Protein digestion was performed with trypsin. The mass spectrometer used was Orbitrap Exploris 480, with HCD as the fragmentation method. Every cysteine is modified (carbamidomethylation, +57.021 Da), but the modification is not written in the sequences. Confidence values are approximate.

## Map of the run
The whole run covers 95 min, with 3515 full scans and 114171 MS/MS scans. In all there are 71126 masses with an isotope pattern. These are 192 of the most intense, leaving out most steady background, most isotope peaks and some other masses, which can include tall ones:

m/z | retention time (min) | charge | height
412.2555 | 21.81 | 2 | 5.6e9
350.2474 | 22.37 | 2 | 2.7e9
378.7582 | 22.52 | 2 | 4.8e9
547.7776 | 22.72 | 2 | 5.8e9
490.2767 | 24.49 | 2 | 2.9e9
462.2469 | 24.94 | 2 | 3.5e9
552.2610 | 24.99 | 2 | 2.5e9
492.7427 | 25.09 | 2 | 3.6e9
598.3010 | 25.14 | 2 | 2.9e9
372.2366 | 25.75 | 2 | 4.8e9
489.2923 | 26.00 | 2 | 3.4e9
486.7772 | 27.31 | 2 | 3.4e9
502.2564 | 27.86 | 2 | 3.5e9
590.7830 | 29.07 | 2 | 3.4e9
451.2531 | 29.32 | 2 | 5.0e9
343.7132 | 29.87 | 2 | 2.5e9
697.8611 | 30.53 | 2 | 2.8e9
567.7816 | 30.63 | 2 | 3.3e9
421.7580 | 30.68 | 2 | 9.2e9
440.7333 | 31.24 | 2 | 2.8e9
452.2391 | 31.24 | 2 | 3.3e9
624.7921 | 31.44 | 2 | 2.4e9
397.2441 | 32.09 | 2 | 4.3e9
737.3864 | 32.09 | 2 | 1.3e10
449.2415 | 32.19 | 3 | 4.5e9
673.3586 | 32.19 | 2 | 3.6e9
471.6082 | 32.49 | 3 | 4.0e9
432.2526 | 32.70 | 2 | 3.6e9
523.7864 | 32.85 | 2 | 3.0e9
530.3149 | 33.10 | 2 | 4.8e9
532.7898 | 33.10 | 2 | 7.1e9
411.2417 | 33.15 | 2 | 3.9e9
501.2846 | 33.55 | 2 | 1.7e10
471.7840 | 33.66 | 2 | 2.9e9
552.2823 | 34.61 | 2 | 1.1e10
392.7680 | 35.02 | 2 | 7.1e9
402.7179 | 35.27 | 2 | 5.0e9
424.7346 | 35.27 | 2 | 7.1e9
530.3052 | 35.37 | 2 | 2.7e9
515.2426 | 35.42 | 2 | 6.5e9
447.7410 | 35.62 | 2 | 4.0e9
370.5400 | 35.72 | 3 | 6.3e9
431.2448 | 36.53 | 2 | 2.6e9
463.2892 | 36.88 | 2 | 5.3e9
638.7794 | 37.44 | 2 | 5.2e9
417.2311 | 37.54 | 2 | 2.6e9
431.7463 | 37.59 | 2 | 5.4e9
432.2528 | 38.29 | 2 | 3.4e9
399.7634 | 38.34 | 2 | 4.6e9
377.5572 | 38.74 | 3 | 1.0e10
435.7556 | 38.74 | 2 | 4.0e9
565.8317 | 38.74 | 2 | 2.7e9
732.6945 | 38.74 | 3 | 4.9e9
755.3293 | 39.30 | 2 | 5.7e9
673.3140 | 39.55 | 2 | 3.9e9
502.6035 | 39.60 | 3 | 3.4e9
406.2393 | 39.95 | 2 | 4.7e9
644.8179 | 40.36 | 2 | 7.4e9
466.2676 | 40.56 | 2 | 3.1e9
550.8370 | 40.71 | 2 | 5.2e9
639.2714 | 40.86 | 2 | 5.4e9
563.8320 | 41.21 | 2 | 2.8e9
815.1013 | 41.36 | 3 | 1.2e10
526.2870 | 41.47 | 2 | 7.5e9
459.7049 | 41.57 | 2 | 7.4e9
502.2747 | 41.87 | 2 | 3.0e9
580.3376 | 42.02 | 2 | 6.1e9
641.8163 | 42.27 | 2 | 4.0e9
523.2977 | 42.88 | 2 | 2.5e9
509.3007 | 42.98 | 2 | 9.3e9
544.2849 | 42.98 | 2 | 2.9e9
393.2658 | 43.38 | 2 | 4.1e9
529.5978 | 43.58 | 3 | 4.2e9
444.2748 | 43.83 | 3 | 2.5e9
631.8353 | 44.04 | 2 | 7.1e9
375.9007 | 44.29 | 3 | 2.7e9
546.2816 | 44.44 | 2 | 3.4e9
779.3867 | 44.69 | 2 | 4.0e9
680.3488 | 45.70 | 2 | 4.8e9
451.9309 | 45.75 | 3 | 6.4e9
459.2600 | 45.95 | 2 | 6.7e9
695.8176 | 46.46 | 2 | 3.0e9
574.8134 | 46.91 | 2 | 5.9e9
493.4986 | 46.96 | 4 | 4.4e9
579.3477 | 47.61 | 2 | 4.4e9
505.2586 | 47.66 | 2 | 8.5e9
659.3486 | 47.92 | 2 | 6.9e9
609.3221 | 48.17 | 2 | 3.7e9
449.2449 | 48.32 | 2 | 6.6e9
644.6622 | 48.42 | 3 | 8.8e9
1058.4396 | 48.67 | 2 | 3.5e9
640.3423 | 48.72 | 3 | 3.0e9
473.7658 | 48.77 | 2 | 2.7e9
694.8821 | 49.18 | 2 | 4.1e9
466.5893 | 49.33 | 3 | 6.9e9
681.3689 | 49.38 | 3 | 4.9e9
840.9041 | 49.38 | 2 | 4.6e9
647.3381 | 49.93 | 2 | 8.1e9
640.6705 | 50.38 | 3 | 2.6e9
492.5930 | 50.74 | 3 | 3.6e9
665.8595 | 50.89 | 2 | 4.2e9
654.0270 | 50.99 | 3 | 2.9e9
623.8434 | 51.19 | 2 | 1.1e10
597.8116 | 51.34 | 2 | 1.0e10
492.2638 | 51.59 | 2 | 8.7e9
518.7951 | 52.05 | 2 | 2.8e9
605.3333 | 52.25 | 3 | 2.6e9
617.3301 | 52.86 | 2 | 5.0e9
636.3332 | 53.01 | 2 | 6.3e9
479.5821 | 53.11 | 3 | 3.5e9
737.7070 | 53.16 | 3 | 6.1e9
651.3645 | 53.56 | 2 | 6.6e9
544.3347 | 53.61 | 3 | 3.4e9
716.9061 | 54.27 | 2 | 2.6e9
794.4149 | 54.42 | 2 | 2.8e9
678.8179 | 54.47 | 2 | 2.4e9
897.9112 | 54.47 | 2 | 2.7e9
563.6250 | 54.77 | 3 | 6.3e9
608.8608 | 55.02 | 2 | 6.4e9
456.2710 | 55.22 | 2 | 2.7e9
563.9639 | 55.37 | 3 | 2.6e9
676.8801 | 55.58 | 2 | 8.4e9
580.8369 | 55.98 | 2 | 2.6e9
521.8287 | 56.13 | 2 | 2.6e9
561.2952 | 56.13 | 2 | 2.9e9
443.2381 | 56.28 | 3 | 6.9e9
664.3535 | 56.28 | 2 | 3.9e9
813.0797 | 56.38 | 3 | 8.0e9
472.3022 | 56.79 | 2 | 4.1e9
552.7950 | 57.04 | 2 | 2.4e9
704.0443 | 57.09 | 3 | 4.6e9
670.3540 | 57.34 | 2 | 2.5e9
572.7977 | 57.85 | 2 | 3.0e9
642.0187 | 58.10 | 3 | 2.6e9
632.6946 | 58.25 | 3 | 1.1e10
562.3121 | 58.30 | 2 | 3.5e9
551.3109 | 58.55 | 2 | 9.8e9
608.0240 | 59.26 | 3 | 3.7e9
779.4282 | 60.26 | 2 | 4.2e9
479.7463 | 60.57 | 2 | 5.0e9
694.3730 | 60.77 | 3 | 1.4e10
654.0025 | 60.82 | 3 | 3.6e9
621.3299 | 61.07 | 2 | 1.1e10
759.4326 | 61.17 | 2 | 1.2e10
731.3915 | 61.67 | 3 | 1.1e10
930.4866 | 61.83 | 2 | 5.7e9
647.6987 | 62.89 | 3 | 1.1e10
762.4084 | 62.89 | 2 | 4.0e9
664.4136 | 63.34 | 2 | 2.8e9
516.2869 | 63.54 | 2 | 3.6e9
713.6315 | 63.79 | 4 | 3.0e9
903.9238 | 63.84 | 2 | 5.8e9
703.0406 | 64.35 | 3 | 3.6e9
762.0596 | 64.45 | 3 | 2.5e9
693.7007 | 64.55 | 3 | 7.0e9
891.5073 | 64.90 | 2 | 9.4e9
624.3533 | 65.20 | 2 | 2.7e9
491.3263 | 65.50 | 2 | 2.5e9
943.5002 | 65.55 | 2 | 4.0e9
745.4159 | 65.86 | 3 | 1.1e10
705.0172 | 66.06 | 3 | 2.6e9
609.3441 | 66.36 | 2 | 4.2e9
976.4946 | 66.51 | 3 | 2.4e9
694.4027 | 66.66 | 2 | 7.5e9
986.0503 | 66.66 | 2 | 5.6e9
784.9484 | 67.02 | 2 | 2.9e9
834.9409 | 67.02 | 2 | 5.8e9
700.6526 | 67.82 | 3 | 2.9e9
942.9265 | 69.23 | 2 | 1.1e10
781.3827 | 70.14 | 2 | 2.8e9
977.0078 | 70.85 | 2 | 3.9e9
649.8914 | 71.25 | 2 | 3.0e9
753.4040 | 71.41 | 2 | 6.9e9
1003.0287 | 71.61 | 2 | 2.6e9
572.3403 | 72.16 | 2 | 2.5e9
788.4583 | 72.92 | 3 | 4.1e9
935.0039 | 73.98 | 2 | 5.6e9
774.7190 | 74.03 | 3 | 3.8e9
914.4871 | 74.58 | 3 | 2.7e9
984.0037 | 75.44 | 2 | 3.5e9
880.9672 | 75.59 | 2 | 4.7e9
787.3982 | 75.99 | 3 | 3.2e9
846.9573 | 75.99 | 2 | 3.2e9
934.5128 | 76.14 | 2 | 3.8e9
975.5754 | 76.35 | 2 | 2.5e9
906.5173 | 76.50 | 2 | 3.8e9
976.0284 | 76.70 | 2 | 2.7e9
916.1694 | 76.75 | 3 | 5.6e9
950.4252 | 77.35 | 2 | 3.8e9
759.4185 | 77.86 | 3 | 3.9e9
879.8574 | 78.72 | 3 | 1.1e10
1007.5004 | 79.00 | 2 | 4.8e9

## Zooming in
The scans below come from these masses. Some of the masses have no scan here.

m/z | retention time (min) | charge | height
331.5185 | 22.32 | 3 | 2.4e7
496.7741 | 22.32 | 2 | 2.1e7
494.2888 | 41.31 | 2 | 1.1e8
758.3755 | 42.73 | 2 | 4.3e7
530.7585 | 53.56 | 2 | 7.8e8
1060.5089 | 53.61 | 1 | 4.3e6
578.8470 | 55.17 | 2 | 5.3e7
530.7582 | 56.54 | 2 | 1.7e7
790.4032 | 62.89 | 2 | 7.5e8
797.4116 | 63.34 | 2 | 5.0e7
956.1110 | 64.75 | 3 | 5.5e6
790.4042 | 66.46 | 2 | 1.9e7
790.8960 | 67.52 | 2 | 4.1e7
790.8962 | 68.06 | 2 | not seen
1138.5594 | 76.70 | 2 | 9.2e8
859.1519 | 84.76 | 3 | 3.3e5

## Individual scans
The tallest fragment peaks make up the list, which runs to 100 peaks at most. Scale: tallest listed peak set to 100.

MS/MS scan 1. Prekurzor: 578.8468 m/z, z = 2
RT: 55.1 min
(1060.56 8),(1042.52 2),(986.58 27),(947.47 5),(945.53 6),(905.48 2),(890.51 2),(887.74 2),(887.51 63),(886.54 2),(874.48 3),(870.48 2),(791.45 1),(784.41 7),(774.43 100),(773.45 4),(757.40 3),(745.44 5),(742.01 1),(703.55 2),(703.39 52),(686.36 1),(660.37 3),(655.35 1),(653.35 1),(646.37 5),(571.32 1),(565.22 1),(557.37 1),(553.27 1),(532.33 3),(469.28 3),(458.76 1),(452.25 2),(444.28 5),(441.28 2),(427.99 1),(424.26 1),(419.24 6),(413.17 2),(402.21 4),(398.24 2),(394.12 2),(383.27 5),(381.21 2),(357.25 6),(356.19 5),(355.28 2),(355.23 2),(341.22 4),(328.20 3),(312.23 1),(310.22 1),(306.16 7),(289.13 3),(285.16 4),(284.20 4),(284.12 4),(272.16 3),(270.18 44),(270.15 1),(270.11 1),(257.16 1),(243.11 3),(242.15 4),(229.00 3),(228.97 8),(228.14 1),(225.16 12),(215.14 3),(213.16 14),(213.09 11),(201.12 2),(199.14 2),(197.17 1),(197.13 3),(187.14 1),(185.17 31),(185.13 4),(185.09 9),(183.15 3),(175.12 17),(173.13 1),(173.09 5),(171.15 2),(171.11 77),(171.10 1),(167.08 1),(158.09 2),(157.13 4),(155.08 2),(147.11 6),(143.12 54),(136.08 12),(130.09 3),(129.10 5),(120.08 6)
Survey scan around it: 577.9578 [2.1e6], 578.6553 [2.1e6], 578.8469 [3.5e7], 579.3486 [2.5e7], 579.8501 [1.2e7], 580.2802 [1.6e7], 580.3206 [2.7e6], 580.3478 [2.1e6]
Match: AVVIAGNILMR
Estimated probability: 99%
Annotated peaks: 175.12: y1; 306.16: y2; 419.24: y3; 532.33: y4; 646.37: y5; 703.39: y6; 774.43: y7; 887.51: y8; 986.58: y9; 171.11: b2; 270.18: b3; 383.27: b4; 158.09: y1-NH3; 289.13: y2-NH3; 402.21: y3-NH3; 686.36: y6-NH3; 757.40: y7-NH3; 870.48: y8-NH3; 143.12: a2; 157.13: IA-CO internal; 171.15: VV-CO internal; 185.13: IA internal; 185.17: VI-CO internal; 199.14: VV internal; 213.16: VI internal; 228.14: NI internal; 242.15: IAG internal; 243.11: AGN internal; 284.20: VIA internal; 285.16: GNI internal; 341.22: NIL internal; 356.19: IAGN internal

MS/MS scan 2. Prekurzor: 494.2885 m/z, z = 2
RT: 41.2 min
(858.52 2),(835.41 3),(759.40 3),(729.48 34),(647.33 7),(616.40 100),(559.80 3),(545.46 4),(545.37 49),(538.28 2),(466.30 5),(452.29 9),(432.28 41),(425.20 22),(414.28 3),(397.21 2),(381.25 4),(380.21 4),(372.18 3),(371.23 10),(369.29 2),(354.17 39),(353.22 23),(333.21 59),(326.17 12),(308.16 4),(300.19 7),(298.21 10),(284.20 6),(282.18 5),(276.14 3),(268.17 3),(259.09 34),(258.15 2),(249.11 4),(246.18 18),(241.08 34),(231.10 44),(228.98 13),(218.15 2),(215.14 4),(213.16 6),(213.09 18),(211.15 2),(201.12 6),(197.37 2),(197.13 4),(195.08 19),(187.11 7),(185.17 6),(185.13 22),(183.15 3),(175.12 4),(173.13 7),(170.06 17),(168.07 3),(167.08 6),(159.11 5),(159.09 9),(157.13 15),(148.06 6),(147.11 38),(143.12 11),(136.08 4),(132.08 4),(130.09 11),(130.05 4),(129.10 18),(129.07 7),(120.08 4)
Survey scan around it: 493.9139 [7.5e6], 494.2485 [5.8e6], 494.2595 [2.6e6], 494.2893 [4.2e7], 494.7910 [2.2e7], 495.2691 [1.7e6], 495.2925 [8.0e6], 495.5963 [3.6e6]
Match: EEIALVSVK
Estimated probability: 99%
Annotated peaks: 147.11: y1; 246.18: y2; 333.21: y3; 432.28: y4; 545.37: y5; 616.40: y6; 729.48: y7; 259.09: b2; 372.18: b3; 129.10: y1-H2O; 130.09: y1-NH3; 414.28: y4-H2O; 300.19: y6-NH3 2+; 241.08: b2-H2O; 354.17: b3-H2O; 425.20: b4-H2O; 538.28: b5-H2O; 231.10: a2; 157.13: IA-CO internal; 159.11: VS-CO internal; 185.13: IA internal; 185.17: LV-CO internal; 187.11: VS internal; 213.16: LV internal; 284.20: ALV internal; 298.21: IAL internal; 371.23: ALVS internal

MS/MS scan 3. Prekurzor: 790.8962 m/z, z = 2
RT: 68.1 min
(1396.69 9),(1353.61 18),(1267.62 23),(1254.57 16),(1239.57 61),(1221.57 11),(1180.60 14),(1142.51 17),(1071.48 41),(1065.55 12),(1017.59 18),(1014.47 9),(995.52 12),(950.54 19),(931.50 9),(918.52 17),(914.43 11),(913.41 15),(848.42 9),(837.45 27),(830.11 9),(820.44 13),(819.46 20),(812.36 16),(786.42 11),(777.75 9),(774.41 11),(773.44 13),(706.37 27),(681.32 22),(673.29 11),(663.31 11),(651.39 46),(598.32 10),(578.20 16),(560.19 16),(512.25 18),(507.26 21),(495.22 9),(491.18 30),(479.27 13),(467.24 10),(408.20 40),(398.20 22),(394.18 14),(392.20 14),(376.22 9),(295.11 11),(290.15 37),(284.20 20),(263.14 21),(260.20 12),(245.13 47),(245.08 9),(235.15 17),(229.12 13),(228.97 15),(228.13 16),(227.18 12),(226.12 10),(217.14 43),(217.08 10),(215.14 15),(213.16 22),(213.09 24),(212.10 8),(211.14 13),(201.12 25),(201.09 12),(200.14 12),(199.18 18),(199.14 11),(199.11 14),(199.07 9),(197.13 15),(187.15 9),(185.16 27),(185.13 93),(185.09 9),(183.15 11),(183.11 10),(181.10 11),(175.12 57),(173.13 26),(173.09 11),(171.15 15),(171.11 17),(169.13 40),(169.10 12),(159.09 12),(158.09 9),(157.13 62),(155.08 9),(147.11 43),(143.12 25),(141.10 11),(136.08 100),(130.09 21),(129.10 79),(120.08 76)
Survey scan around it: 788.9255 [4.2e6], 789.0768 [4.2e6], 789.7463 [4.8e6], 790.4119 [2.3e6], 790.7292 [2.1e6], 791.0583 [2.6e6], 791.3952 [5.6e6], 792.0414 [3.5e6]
Match: IAESN[Deamidated]DLGEPFFLK
Estimated probability: 99%
Annotated peaks: 147.11: y1; 260.20: y2; 651.39: y5; 837.45: y7; 950.54: y8; 1065.55: y9; 1180.60: y10; 1267.62: y11; 1396.69: y12; 185.13: b2; 129.10: y1-H2O; 130.09: y1-NH3; 819.46: y7-H2O; 820.44: y7-NH3; 157.13: a2; 392.20: PFF internal; 120.08: F immonium

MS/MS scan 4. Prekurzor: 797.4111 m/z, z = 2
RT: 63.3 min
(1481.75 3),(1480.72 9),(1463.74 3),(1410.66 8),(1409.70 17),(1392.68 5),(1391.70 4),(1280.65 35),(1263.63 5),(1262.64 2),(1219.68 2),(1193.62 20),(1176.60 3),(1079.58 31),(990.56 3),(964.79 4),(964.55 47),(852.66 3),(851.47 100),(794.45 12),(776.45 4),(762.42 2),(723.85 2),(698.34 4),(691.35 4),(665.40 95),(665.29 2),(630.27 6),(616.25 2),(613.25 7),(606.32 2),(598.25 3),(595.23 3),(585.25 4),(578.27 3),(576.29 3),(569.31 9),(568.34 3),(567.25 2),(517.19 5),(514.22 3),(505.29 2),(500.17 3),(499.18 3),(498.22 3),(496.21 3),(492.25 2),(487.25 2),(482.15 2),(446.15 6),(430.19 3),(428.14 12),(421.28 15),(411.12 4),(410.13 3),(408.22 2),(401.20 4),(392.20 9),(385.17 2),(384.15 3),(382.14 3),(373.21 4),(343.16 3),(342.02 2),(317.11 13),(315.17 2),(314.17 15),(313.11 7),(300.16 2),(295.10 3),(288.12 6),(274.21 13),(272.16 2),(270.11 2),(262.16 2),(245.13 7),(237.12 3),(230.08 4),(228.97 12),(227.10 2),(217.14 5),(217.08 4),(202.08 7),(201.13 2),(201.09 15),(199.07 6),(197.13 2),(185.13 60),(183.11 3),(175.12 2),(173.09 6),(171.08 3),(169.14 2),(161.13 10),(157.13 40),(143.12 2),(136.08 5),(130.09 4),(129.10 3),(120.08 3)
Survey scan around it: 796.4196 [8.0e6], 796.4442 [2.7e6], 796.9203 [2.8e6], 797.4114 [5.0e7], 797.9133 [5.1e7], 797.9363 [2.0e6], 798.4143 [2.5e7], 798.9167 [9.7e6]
Match: unassigned

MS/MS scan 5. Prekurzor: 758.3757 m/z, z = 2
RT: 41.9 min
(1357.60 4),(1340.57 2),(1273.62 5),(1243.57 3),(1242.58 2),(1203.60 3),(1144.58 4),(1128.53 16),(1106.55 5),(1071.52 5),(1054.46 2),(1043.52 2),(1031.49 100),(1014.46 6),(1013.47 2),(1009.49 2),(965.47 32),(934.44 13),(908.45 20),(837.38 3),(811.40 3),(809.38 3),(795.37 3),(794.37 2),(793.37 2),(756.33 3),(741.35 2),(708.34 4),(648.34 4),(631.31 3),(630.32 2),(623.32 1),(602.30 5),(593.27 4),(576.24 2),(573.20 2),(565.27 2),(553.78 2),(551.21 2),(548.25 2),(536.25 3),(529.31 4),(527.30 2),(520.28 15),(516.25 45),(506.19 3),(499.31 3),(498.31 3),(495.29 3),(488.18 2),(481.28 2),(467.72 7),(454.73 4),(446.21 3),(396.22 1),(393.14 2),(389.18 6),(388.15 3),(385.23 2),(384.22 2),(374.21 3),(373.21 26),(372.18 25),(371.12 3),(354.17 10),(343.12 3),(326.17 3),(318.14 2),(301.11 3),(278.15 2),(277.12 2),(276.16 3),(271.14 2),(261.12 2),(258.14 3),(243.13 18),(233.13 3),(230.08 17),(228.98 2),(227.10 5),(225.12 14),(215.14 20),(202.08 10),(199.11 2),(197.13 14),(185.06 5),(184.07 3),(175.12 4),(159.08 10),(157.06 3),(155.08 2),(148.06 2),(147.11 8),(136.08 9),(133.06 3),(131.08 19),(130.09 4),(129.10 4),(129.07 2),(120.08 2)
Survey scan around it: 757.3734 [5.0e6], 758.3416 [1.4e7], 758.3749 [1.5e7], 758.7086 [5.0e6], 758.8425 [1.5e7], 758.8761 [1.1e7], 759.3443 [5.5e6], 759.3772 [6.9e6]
Match: EIEIPPENAYGQR
Estimated probability: 99%
Annotated peaks: 175.12: y1; 708.34: y6; 837.38: y7; 934.44: y8; 467.72: y8 2+; 1031.49: y9; 516.25: y9 2+; 1144.58: y10; 1273.62: y11; 243.13: b2; 372.18: b3; 1013.47: y9-H2O; 1014.46: y9-NH3; 225.12: b2-H2O; 354.17: b3-H2O; 215.14: a2; 199.11: PE-CO internal; 227.10: PE internal; 136.08: Y immonium

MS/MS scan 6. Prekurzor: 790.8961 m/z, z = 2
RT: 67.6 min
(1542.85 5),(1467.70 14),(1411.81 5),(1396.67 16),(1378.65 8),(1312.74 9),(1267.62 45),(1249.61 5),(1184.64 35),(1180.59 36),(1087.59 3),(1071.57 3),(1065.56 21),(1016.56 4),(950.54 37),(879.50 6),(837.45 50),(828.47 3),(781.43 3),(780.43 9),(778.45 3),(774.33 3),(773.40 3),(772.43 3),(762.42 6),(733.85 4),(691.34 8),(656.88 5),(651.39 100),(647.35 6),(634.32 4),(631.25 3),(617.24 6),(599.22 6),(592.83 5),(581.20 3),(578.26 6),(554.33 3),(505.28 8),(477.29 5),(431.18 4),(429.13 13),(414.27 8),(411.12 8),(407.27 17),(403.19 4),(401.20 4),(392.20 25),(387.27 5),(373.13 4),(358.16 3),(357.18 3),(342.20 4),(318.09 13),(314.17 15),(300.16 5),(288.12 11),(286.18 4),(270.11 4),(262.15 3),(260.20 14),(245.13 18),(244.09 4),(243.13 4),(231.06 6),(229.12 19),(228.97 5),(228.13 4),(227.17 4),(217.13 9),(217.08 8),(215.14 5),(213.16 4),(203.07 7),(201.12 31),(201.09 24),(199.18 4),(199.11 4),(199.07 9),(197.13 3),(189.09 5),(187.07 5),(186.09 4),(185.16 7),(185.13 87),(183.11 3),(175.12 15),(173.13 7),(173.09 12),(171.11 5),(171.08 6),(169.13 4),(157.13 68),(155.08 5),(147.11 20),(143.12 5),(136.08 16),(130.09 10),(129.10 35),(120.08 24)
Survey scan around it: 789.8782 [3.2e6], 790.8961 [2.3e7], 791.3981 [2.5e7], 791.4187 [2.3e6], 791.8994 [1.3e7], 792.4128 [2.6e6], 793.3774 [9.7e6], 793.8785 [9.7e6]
Same precursor as scan 3 and at about the same time. Shared peaks include that scan's y2, y5, y7, y8, y9, y10, y11 and y12.
Match: IAESN[Deamidated]DLGEPFFLK
Estimated probability: 99%
Annotated peaks: 147.11: y1; 260.20: y2; 407.27: y3; 554.33: y4; 651.39: y5; 780.43: y6; 837.45: y7; 950.54: y8; 1065.56: y9; 1180.59: y10; 1267.62: y11; 634.32: y11 2+; 1396.67: y12; 1467.70: y13; 185.13: b2; 314.17: b3; 631.25: b6; 129.10: y1-H2O; 130.09: y1-NH3; 762.42: y6-H2O; 1249.61: y11-H2O; 1378.65: y12-H2O; 157.13: a2; 286.18: a3; 143.12: LG-CO internal; 171.11: LG internal; 173.09: AE-CO internal; 187.07: GE internal; 189.09: ES-CO internal; 199.07: ES-H2O internal; 201.09: AE internal; 201.12: DL-CO internal; 203.07: SN[Deamidated] internal; 217.08: ES internal; 217.13: PF-CO internal; 229.12: DL internal; 231.06: N[Deamidated]D internal; 245.13: PF internal; 270.11: AES-H2O internal; 288.12: AES internal; 300.16: LGE internal; 318.09: SN[Deamidated]D internal; 392.20: PFF internal; 431.18: SN[Deamidated]DL internal; 505.28: PFFL internal; 120.08: F immonium

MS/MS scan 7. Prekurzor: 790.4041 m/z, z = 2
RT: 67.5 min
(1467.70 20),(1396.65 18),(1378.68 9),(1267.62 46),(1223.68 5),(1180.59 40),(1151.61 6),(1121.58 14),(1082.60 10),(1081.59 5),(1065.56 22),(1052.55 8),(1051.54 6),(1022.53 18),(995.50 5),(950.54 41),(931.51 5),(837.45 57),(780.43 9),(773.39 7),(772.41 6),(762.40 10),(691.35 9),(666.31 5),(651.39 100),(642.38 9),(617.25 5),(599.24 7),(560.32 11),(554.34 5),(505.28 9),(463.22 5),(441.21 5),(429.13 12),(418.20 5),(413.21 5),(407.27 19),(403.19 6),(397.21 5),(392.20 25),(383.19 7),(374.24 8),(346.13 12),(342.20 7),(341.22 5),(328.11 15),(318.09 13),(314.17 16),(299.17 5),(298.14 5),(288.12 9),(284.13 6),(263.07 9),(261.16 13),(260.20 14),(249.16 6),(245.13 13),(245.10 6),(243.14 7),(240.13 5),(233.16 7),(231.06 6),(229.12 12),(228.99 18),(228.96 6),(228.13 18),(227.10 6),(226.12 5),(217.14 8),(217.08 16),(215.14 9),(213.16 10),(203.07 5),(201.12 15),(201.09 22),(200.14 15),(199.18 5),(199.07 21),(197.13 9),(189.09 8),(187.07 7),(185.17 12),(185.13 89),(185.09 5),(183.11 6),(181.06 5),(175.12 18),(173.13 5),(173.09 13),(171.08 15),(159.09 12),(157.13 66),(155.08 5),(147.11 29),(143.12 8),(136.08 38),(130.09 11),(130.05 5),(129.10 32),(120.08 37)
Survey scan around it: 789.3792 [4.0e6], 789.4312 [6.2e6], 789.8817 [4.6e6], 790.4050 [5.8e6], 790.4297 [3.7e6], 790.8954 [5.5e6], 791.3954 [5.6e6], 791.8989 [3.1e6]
Compared with scan 6, this peptide measures about 0.98 Da lighter. Recurring here: that scan's y2, y3, y4, y5, y6, y7, y8 and y9.
Match: IAESNDLGEPFFLK
Estimated probability: 99%
Annotated peaks: 147.11: y1; 260.20: y2; 407.27: y3; 554.34: y4; 651.39: y5; 780.43: y6; 837.45: y7; 950.54: y8; 1065.56: y9; 185.13: b2; 314.17: b3; 129.10: y1-H2O; 130.09: y1-NH3; 383.19: b4-H2O; 157.13: a2; 284.13: GEP internal; 288.12: AES internal; 392.20: PFF internal; 397.21: LGEP internal; 505.28: PFFL internal; 120.08: F immonium

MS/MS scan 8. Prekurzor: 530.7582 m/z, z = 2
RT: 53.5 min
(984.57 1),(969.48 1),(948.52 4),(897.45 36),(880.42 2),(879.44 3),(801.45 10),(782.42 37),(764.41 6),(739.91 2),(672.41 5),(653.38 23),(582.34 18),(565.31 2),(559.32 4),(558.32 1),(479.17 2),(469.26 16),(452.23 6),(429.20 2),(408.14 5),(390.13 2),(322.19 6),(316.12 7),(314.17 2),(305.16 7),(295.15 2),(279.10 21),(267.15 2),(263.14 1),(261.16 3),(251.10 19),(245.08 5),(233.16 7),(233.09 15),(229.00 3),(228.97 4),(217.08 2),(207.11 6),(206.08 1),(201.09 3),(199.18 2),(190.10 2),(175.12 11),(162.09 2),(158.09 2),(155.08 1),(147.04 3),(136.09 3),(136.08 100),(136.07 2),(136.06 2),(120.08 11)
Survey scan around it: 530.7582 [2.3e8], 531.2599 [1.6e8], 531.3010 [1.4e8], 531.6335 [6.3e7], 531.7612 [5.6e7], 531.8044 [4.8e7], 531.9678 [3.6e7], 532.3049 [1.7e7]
Match: YDEALFFR
Estimated probability: 99%
Annotated peaks: 175.12: y1; 322.19: y2; 469.26: y3; 582.34: y4; 653.38: y5; 782.42: y6; 897.45: y7; 279.10: b2; 408.14: b3; 158.09: y1-NH3; 305.16: y2-NH3; 452.23: y3-NH3; 565.31: y4-NH3; 764.41: y6-H2O; 879.44: y7-H2O; 880.42: y7-NH3; 390.13: b3-H2O; 251.10: a2; 201.09: EA internal; 217.08: DE-CO internal; 233.16: LF-CO internal; 245.08: DE internal; 261.16: LF internal; 267.15: FF-CO internal; 295.15: FF internal; 314.17: EAL internal; 316.12: DEA internal; 120.08: F immonium; 136.08: Y immonium

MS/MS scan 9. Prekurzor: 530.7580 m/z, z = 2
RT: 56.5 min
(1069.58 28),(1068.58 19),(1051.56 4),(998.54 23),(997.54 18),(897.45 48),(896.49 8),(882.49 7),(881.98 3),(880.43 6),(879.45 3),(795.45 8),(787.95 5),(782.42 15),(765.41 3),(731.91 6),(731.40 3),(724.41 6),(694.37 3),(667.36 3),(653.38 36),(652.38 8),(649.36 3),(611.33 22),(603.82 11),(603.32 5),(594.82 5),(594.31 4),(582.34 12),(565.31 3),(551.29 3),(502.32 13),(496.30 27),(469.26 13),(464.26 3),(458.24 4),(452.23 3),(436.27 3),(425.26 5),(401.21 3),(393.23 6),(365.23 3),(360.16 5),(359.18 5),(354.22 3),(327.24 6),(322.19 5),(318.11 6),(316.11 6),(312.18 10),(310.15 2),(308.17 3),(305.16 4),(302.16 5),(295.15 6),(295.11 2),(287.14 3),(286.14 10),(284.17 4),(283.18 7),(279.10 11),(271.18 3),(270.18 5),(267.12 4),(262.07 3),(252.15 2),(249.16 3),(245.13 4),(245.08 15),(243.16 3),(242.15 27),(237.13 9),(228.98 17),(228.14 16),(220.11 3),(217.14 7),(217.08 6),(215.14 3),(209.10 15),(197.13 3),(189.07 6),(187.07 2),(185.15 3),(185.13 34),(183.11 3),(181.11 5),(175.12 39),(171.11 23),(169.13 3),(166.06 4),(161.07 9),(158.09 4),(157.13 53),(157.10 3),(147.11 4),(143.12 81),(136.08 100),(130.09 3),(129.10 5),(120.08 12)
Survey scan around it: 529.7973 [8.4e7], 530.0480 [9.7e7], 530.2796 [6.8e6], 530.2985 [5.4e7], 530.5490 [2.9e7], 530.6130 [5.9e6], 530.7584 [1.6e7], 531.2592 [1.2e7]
Same precursor as scan 8, but 3 min later. Recurring here: scan 8's b2, y1, y2, y3, y4, y5, y6 and y7.
Match: YDEALFFR
Estimated probability: 99%
Annotated peaks: 175.12: y1; 322.19: y2; 469.26: y3; 582.34: y4; 653.38: y5; 782.42: y6; 897.45: y7; 279.10: b2; 158.09: y1-NH3; 305.16: y2-NH3; 452.23: y3-NH3; 565.31: y4-NH3; 316.11: DEA internal; 120.08: F immonium; 136.08: Y immonium
Probable co-eluting peptide: LAGIGMIGVVHATTAIDAIHR [z=4] - 185.13: b2; 242.15: b3; 312.18: y2; 425.26: y3; 496.30: y4; 611.33: y5; 724.41: y6; 795.45: y7; 896.49: y8; 997.54: y9; 1068.58: y10

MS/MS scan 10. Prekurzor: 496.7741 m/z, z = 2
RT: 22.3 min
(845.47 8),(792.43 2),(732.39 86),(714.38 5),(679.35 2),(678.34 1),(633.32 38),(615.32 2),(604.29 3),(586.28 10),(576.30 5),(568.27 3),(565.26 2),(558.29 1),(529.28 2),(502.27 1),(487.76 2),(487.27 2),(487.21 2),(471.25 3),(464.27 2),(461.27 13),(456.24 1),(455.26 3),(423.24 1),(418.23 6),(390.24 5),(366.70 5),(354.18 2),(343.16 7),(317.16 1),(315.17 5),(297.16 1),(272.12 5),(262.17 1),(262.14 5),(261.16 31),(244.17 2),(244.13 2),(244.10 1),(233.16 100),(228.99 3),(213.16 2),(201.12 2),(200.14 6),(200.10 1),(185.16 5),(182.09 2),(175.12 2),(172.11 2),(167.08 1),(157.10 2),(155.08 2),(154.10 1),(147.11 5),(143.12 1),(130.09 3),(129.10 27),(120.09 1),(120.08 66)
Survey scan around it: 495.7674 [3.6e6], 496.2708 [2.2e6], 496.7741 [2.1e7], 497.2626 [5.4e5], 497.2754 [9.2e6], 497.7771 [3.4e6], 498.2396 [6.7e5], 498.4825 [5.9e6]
Match: FIVGDAKDK
Estimated probability: 99%
Annotated peaks: 147.11: y1; 390.24: y3; 461.27: y4; 576.30: y5; 633.32: y6; 317.16: y6 2+; 732.39: y7; 366.70: y7 2+; 845.47: y8; 423.24: y8 2+; 261.16: b2; 129.10: y1-H2O; 130.09: y1-NH3; 244.13: y2-H2O; 558.29: y5-H2O; 615.32: y6-H2O; 714.38: b7-NH3; 233.16: a2; 157.10: VG internal; 185.16: IV-CO internal; 200.14: AK internal; 213.16: IV internal; 272.12: VGD internal; 315.17: DAK internal; 343.16: VGDA internal; 120.08: F immonium

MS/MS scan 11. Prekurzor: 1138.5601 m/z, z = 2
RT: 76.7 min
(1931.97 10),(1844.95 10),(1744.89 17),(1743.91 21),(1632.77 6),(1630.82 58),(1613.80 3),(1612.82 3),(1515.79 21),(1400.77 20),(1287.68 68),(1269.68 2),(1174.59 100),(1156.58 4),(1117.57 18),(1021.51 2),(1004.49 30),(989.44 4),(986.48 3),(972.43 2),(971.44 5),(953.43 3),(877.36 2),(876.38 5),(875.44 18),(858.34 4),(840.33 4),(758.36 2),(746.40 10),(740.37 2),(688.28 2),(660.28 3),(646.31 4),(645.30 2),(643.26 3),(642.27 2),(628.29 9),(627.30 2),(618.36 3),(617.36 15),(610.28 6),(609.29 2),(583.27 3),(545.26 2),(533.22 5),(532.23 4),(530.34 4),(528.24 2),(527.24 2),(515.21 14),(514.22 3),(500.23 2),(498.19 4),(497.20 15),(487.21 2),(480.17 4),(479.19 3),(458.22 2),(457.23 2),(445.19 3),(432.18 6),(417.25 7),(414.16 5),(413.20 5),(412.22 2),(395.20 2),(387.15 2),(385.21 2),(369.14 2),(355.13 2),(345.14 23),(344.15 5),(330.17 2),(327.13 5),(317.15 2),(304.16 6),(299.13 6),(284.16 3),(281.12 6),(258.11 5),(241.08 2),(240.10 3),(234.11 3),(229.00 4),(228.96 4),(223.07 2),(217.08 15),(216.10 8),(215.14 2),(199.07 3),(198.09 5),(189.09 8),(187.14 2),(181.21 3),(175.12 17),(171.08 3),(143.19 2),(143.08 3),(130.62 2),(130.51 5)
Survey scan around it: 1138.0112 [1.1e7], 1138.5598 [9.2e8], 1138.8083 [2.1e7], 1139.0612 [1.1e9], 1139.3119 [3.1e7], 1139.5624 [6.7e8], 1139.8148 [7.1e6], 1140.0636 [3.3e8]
Match: SEQSTIDDILGLEEESLLER
Estimated probability: 99%
Annotated peaks: 175.12: y1; 304.16: y2; 417.25: y3; 617.36: y5; 746.40: y6; 875.44: y7; 1004.49: y8; 1117.57: y9; 1174.59: y10; 1287.68: y11; 1400.77: y12; 1515.79: y13; 1630.82: y14; 1743.91: y15; 1844.95: y16; 1931.97: y17; 217.08: b2; 345.14: b3; 432.18: b4; 533.22: b5; 646.31: b6; 989.44: b9; 986.48: y8-H2O; 1156.58: y10-H2O; 1269.68: y11-H2O; 1612.82: y14-H2O; 1613.80: y14-NH3; 1021.51: y18-H2O 2+; 199.07: b2-H2O; 327.13: b3-H2O; 414.16: b4-H2O; 515.21: b5-H2O; 628.29: b6-H2O; 858.34: b8-H2O; 971.44: b9-H2O; 972.43: b9-NH3; 189.09: a2; 317.15: a3; 187.14: TI-CO internal; 198.09: QS-H2O internal; 215.14: TI internal; 216.10: QS internal; 240.10: EQ-H2O internal; 258.11: EQ internal; 330.17: TID internal; 344.15: IDD internal; 445.19: TIDD internal; 457.23: IDDI internal

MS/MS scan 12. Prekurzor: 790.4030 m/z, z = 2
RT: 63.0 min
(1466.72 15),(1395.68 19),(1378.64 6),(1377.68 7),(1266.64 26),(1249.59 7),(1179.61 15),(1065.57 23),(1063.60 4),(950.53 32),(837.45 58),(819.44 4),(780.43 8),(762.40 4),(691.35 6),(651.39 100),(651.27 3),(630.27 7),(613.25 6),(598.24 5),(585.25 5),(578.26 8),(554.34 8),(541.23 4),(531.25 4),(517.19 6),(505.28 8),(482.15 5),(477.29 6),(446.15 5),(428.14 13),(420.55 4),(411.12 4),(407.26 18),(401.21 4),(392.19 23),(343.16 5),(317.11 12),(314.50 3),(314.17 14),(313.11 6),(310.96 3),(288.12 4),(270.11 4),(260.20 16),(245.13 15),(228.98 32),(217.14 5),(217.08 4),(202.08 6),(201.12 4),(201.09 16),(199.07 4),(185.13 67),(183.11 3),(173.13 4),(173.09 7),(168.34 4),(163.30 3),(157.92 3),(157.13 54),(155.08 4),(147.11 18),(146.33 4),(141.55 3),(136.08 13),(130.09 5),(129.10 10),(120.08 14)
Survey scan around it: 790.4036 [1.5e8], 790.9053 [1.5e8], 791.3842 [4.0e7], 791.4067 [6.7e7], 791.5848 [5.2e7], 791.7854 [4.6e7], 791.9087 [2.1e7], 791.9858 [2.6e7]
The same precursor as scan 7, but 4 min earlier. Shared peaks include that scan's y2, y3, y4, y5, y6, y7, y8 and y9.
Match: IAESNDLGEPFFLK
Estimated probability: 99%
Annotated peaks: 147.11: y1; 260.20: y2; 407.26: y3; 554.34: y4; 651.39: y5; 780.43: y6; 837.45: y7; 950.53: y8; 1065.57: y9; 1179.61: y10; 1266.64: y11; 1395.68: y12; 1466.72: y13; 185.13: b2; 314.17: b3; 401.21: b4; 630.27: b6; 129.10: y1-H2O; 130.09: y1-NH3; 819.44: y7-H2O; 1377.68: y12-H2O; 1378.64: y12-NH3; 613.25: b6-NH3; 157.13: a2; 173.09: AE-CO internal; 199.07: ES-H2O internal; 201.09: AE internal; 202.08: SN internal; 217.08: ES internal; 217.14: PF-CO internal; 245.13: PF internal; 288.12: AES internal; 317.11: SND internal; 343.16: NDL internal; 392.19: PFF internal; 446.15: ESND internal; 505.28: PFFL internal; 120.08: F immonium

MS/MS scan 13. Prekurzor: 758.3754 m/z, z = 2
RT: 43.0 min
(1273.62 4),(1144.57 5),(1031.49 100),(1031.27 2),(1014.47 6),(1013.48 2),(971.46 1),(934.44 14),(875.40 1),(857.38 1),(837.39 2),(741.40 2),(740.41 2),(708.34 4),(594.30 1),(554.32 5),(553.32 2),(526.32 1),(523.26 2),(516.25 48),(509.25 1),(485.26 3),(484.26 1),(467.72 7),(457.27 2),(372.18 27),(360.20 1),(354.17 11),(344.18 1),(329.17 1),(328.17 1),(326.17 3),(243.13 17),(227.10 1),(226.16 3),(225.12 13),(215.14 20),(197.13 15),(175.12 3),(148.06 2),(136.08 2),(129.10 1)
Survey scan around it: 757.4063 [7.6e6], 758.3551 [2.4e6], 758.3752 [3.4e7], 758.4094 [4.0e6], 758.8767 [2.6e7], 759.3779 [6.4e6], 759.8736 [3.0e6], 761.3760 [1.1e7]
Same precursor as scan 5. Recurring here: scan 5's y6, y7, y8, y8 2+, y9, y9 2+, y10 and y11.
Match: EIEIPPENAYGQR
Estimated probability: 99%
Annotated peaks: 175.12: y1; 360.20: y3; 523.26: y4; 594.30: y5; 708.34: y6; 837.39: y7; 934.44: y8; 467.72: y8 2+; 1031.49: y9; 516.25: y9 2+; 1144.57: y10; 1273.62: y11; 243.13: b2; 372.18: b3; 485.26: b4; 1013.48: y9-H2O; 1014.47: y9-NH3; 225.12: b2-H2O; 354.17: b3-H2O; 215.14: a2; 344.18: a3; 457.27: a4; 227.10: PE internal; 136.08: Y immonium

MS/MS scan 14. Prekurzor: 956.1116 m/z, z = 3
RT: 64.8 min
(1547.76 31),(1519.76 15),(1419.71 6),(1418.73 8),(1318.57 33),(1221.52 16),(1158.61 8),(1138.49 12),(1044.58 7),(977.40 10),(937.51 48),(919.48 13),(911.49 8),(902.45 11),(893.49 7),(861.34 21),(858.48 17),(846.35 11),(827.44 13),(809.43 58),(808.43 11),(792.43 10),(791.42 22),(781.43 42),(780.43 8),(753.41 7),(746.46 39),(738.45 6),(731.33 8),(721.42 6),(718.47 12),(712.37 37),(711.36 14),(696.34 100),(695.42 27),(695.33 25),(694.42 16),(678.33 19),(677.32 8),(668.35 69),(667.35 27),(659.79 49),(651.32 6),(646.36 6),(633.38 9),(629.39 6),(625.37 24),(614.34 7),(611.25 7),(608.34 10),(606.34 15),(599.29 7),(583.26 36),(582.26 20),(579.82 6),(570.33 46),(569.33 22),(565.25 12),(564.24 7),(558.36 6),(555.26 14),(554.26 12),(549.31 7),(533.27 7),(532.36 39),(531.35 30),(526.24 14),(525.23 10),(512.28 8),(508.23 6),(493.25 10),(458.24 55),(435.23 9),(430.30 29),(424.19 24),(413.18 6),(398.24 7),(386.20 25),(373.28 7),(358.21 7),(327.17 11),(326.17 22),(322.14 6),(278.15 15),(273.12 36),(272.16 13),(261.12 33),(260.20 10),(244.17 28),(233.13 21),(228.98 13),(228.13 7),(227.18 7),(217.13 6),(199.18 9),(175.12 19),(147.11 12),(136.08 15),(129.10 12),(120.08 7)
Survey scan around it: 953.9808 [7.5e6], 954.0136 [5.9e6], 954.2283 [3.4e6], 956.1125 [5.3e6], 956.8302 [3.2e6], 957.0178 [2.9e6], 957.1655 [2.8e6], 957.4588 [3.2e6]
Match: RLLSYLPSNNMEEPPFMDTGDPADR at M+1
Estimated probability: 99%
Annotated peaks: 175.12: y1; 458.24: y4; 731.33: y7; 846.35: y8; 977.40: y9; 1221.52: y11; 611.25: y11 2+; 1318.57: y12; 659.79: y12 2+; 633.38: b5; 746.46: b6; 1044.58: b9; 1158.61: b10; 579.82: b10 2+; 1418.73: b12; 1547.76: b13; 273.12: y2-NH3; 718.47: a6; 1519.76: a13; 413.18: PSNN internal; 120.08: F immonium; 136.08: Y immonium

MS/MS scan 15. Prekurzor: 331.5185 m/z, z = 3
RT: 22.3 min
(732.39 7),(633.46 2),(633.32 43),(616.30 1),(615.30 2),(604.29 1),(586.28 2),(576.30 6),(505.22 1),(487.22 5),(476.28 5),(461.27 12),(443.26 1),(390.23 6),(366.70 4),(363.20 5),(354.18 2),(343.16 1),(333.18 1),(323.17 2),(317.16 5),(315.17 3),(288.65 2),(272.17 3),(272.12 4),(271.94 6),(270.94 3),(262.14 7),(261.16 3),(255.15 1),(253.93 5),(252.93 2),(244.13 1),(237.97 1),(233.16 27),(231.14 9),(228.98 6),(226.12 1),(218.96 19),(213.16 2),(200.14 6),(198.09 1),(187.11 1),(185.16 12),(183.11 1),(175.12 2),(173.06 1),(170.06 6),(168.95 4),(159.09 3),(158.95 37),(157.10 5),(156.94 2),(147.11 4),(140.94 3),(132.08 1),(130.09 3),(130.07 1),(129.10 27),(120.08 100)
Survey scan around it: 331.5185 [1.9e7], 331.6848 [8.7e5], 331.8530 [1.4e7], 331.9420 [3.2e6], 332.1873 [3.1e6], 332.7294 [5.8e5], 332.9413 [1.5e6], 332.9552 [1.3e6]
Same neutral mass as scan 10, in a different charge state and at about the same time. The peaks in common include scan 10's y1, y3, y4, y5, y6, y6 2+, y7 and y7 2+.
Match: FIVGDAKDK
Estimated probability: 99%
Annotated peaks: 147.11: y1; 262.14: y2; 390.23: y3; 461.27: y4; 231.14: y4 2+; 576.30: y5; 288.65: y5 2+; 633.32: y6; 317.16: y6 2+; 732.39: y7; 366.70: y7 2+; 261.16: b2; 129.10: y1-H2O; 130.09: y1-NH3; 244.13: y2-H2O; 187.11: y3-NH3 2+; 443.26: y4-H2O; 615.30: y6-H2O; 616.30: y6-NH3; 233.16: a2; 157.10: VG internal; 173.06: GD internal; 185.16: IV-CO internal; 200.14: AK internal; 213.16: IV internal; 272.12: VGD internal; 315.17: DAK internal; 343.16: VGDA internal; 120.08: F immonium

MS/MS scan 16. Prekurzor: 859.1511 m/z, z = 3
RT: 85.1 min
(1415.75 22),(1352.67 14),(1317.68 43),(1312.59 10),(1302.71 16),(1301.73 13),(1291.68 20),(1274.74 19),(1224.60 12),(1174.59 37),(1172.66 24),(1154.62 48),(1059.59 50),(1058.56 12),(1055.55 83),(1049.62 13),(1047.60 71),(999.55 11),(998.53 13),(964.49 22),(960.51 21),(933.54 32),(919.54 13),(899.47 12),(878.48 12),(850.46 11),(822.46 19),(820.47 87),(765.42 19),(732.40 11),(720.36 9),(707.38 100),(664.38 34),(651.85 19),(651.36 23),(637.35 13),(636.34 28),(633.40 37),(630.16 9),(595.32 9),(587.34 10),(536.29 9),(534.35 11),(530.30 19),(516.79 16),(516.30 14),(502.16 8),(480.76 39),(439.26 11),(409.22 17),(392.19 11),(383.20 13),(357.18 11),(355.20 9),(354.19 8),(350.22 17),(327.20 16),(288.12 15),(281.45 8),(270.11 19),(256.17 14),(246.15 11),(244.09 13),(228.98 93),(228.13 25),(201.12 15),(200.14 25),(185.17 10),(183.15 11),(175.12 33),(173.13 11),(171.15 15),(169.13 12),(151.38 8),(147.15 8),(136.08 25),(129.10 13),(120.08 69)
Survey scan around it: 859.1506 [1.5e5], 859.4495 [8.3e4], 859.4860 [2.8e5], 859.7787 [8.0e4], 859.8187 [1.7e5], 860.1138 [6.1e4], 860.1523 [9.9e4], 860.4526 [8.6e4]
Match: none found

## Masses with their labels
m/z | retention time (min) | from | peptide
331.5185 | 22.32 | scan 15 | FIVGDAKDK
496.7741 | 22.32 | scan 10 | FIVGDAKDK
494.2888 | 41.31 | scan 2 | EEIALVSVK
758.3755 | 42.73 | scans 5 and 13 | EIEIPPENAYGQR
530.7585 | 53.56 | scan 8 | YDEALFFR
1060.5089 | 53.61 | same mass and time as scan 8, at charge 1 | YDEALFFR
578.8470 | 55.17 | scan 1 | AVVIAGNILMR
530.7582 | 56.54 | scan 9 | YDEALFFR
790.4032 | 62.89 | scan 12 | IAESNDLGEPFFLK
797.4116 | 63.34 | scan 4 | not assigned
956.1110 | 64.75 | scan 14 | RLLSYLPSNNMEEPPFMDTGDPADR at M+1
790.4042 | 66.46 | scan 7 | IAESNDLGEPFFLK
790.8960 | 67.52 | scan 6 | IAESN[Deamidated]DLGEPFFLK
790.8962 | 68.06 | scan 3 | IAESN[Deamidated]DLGEPFFLK
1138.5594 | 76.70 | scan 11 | SEQSTIDDILGLEEESLLER
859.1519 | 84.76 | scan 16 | not assigned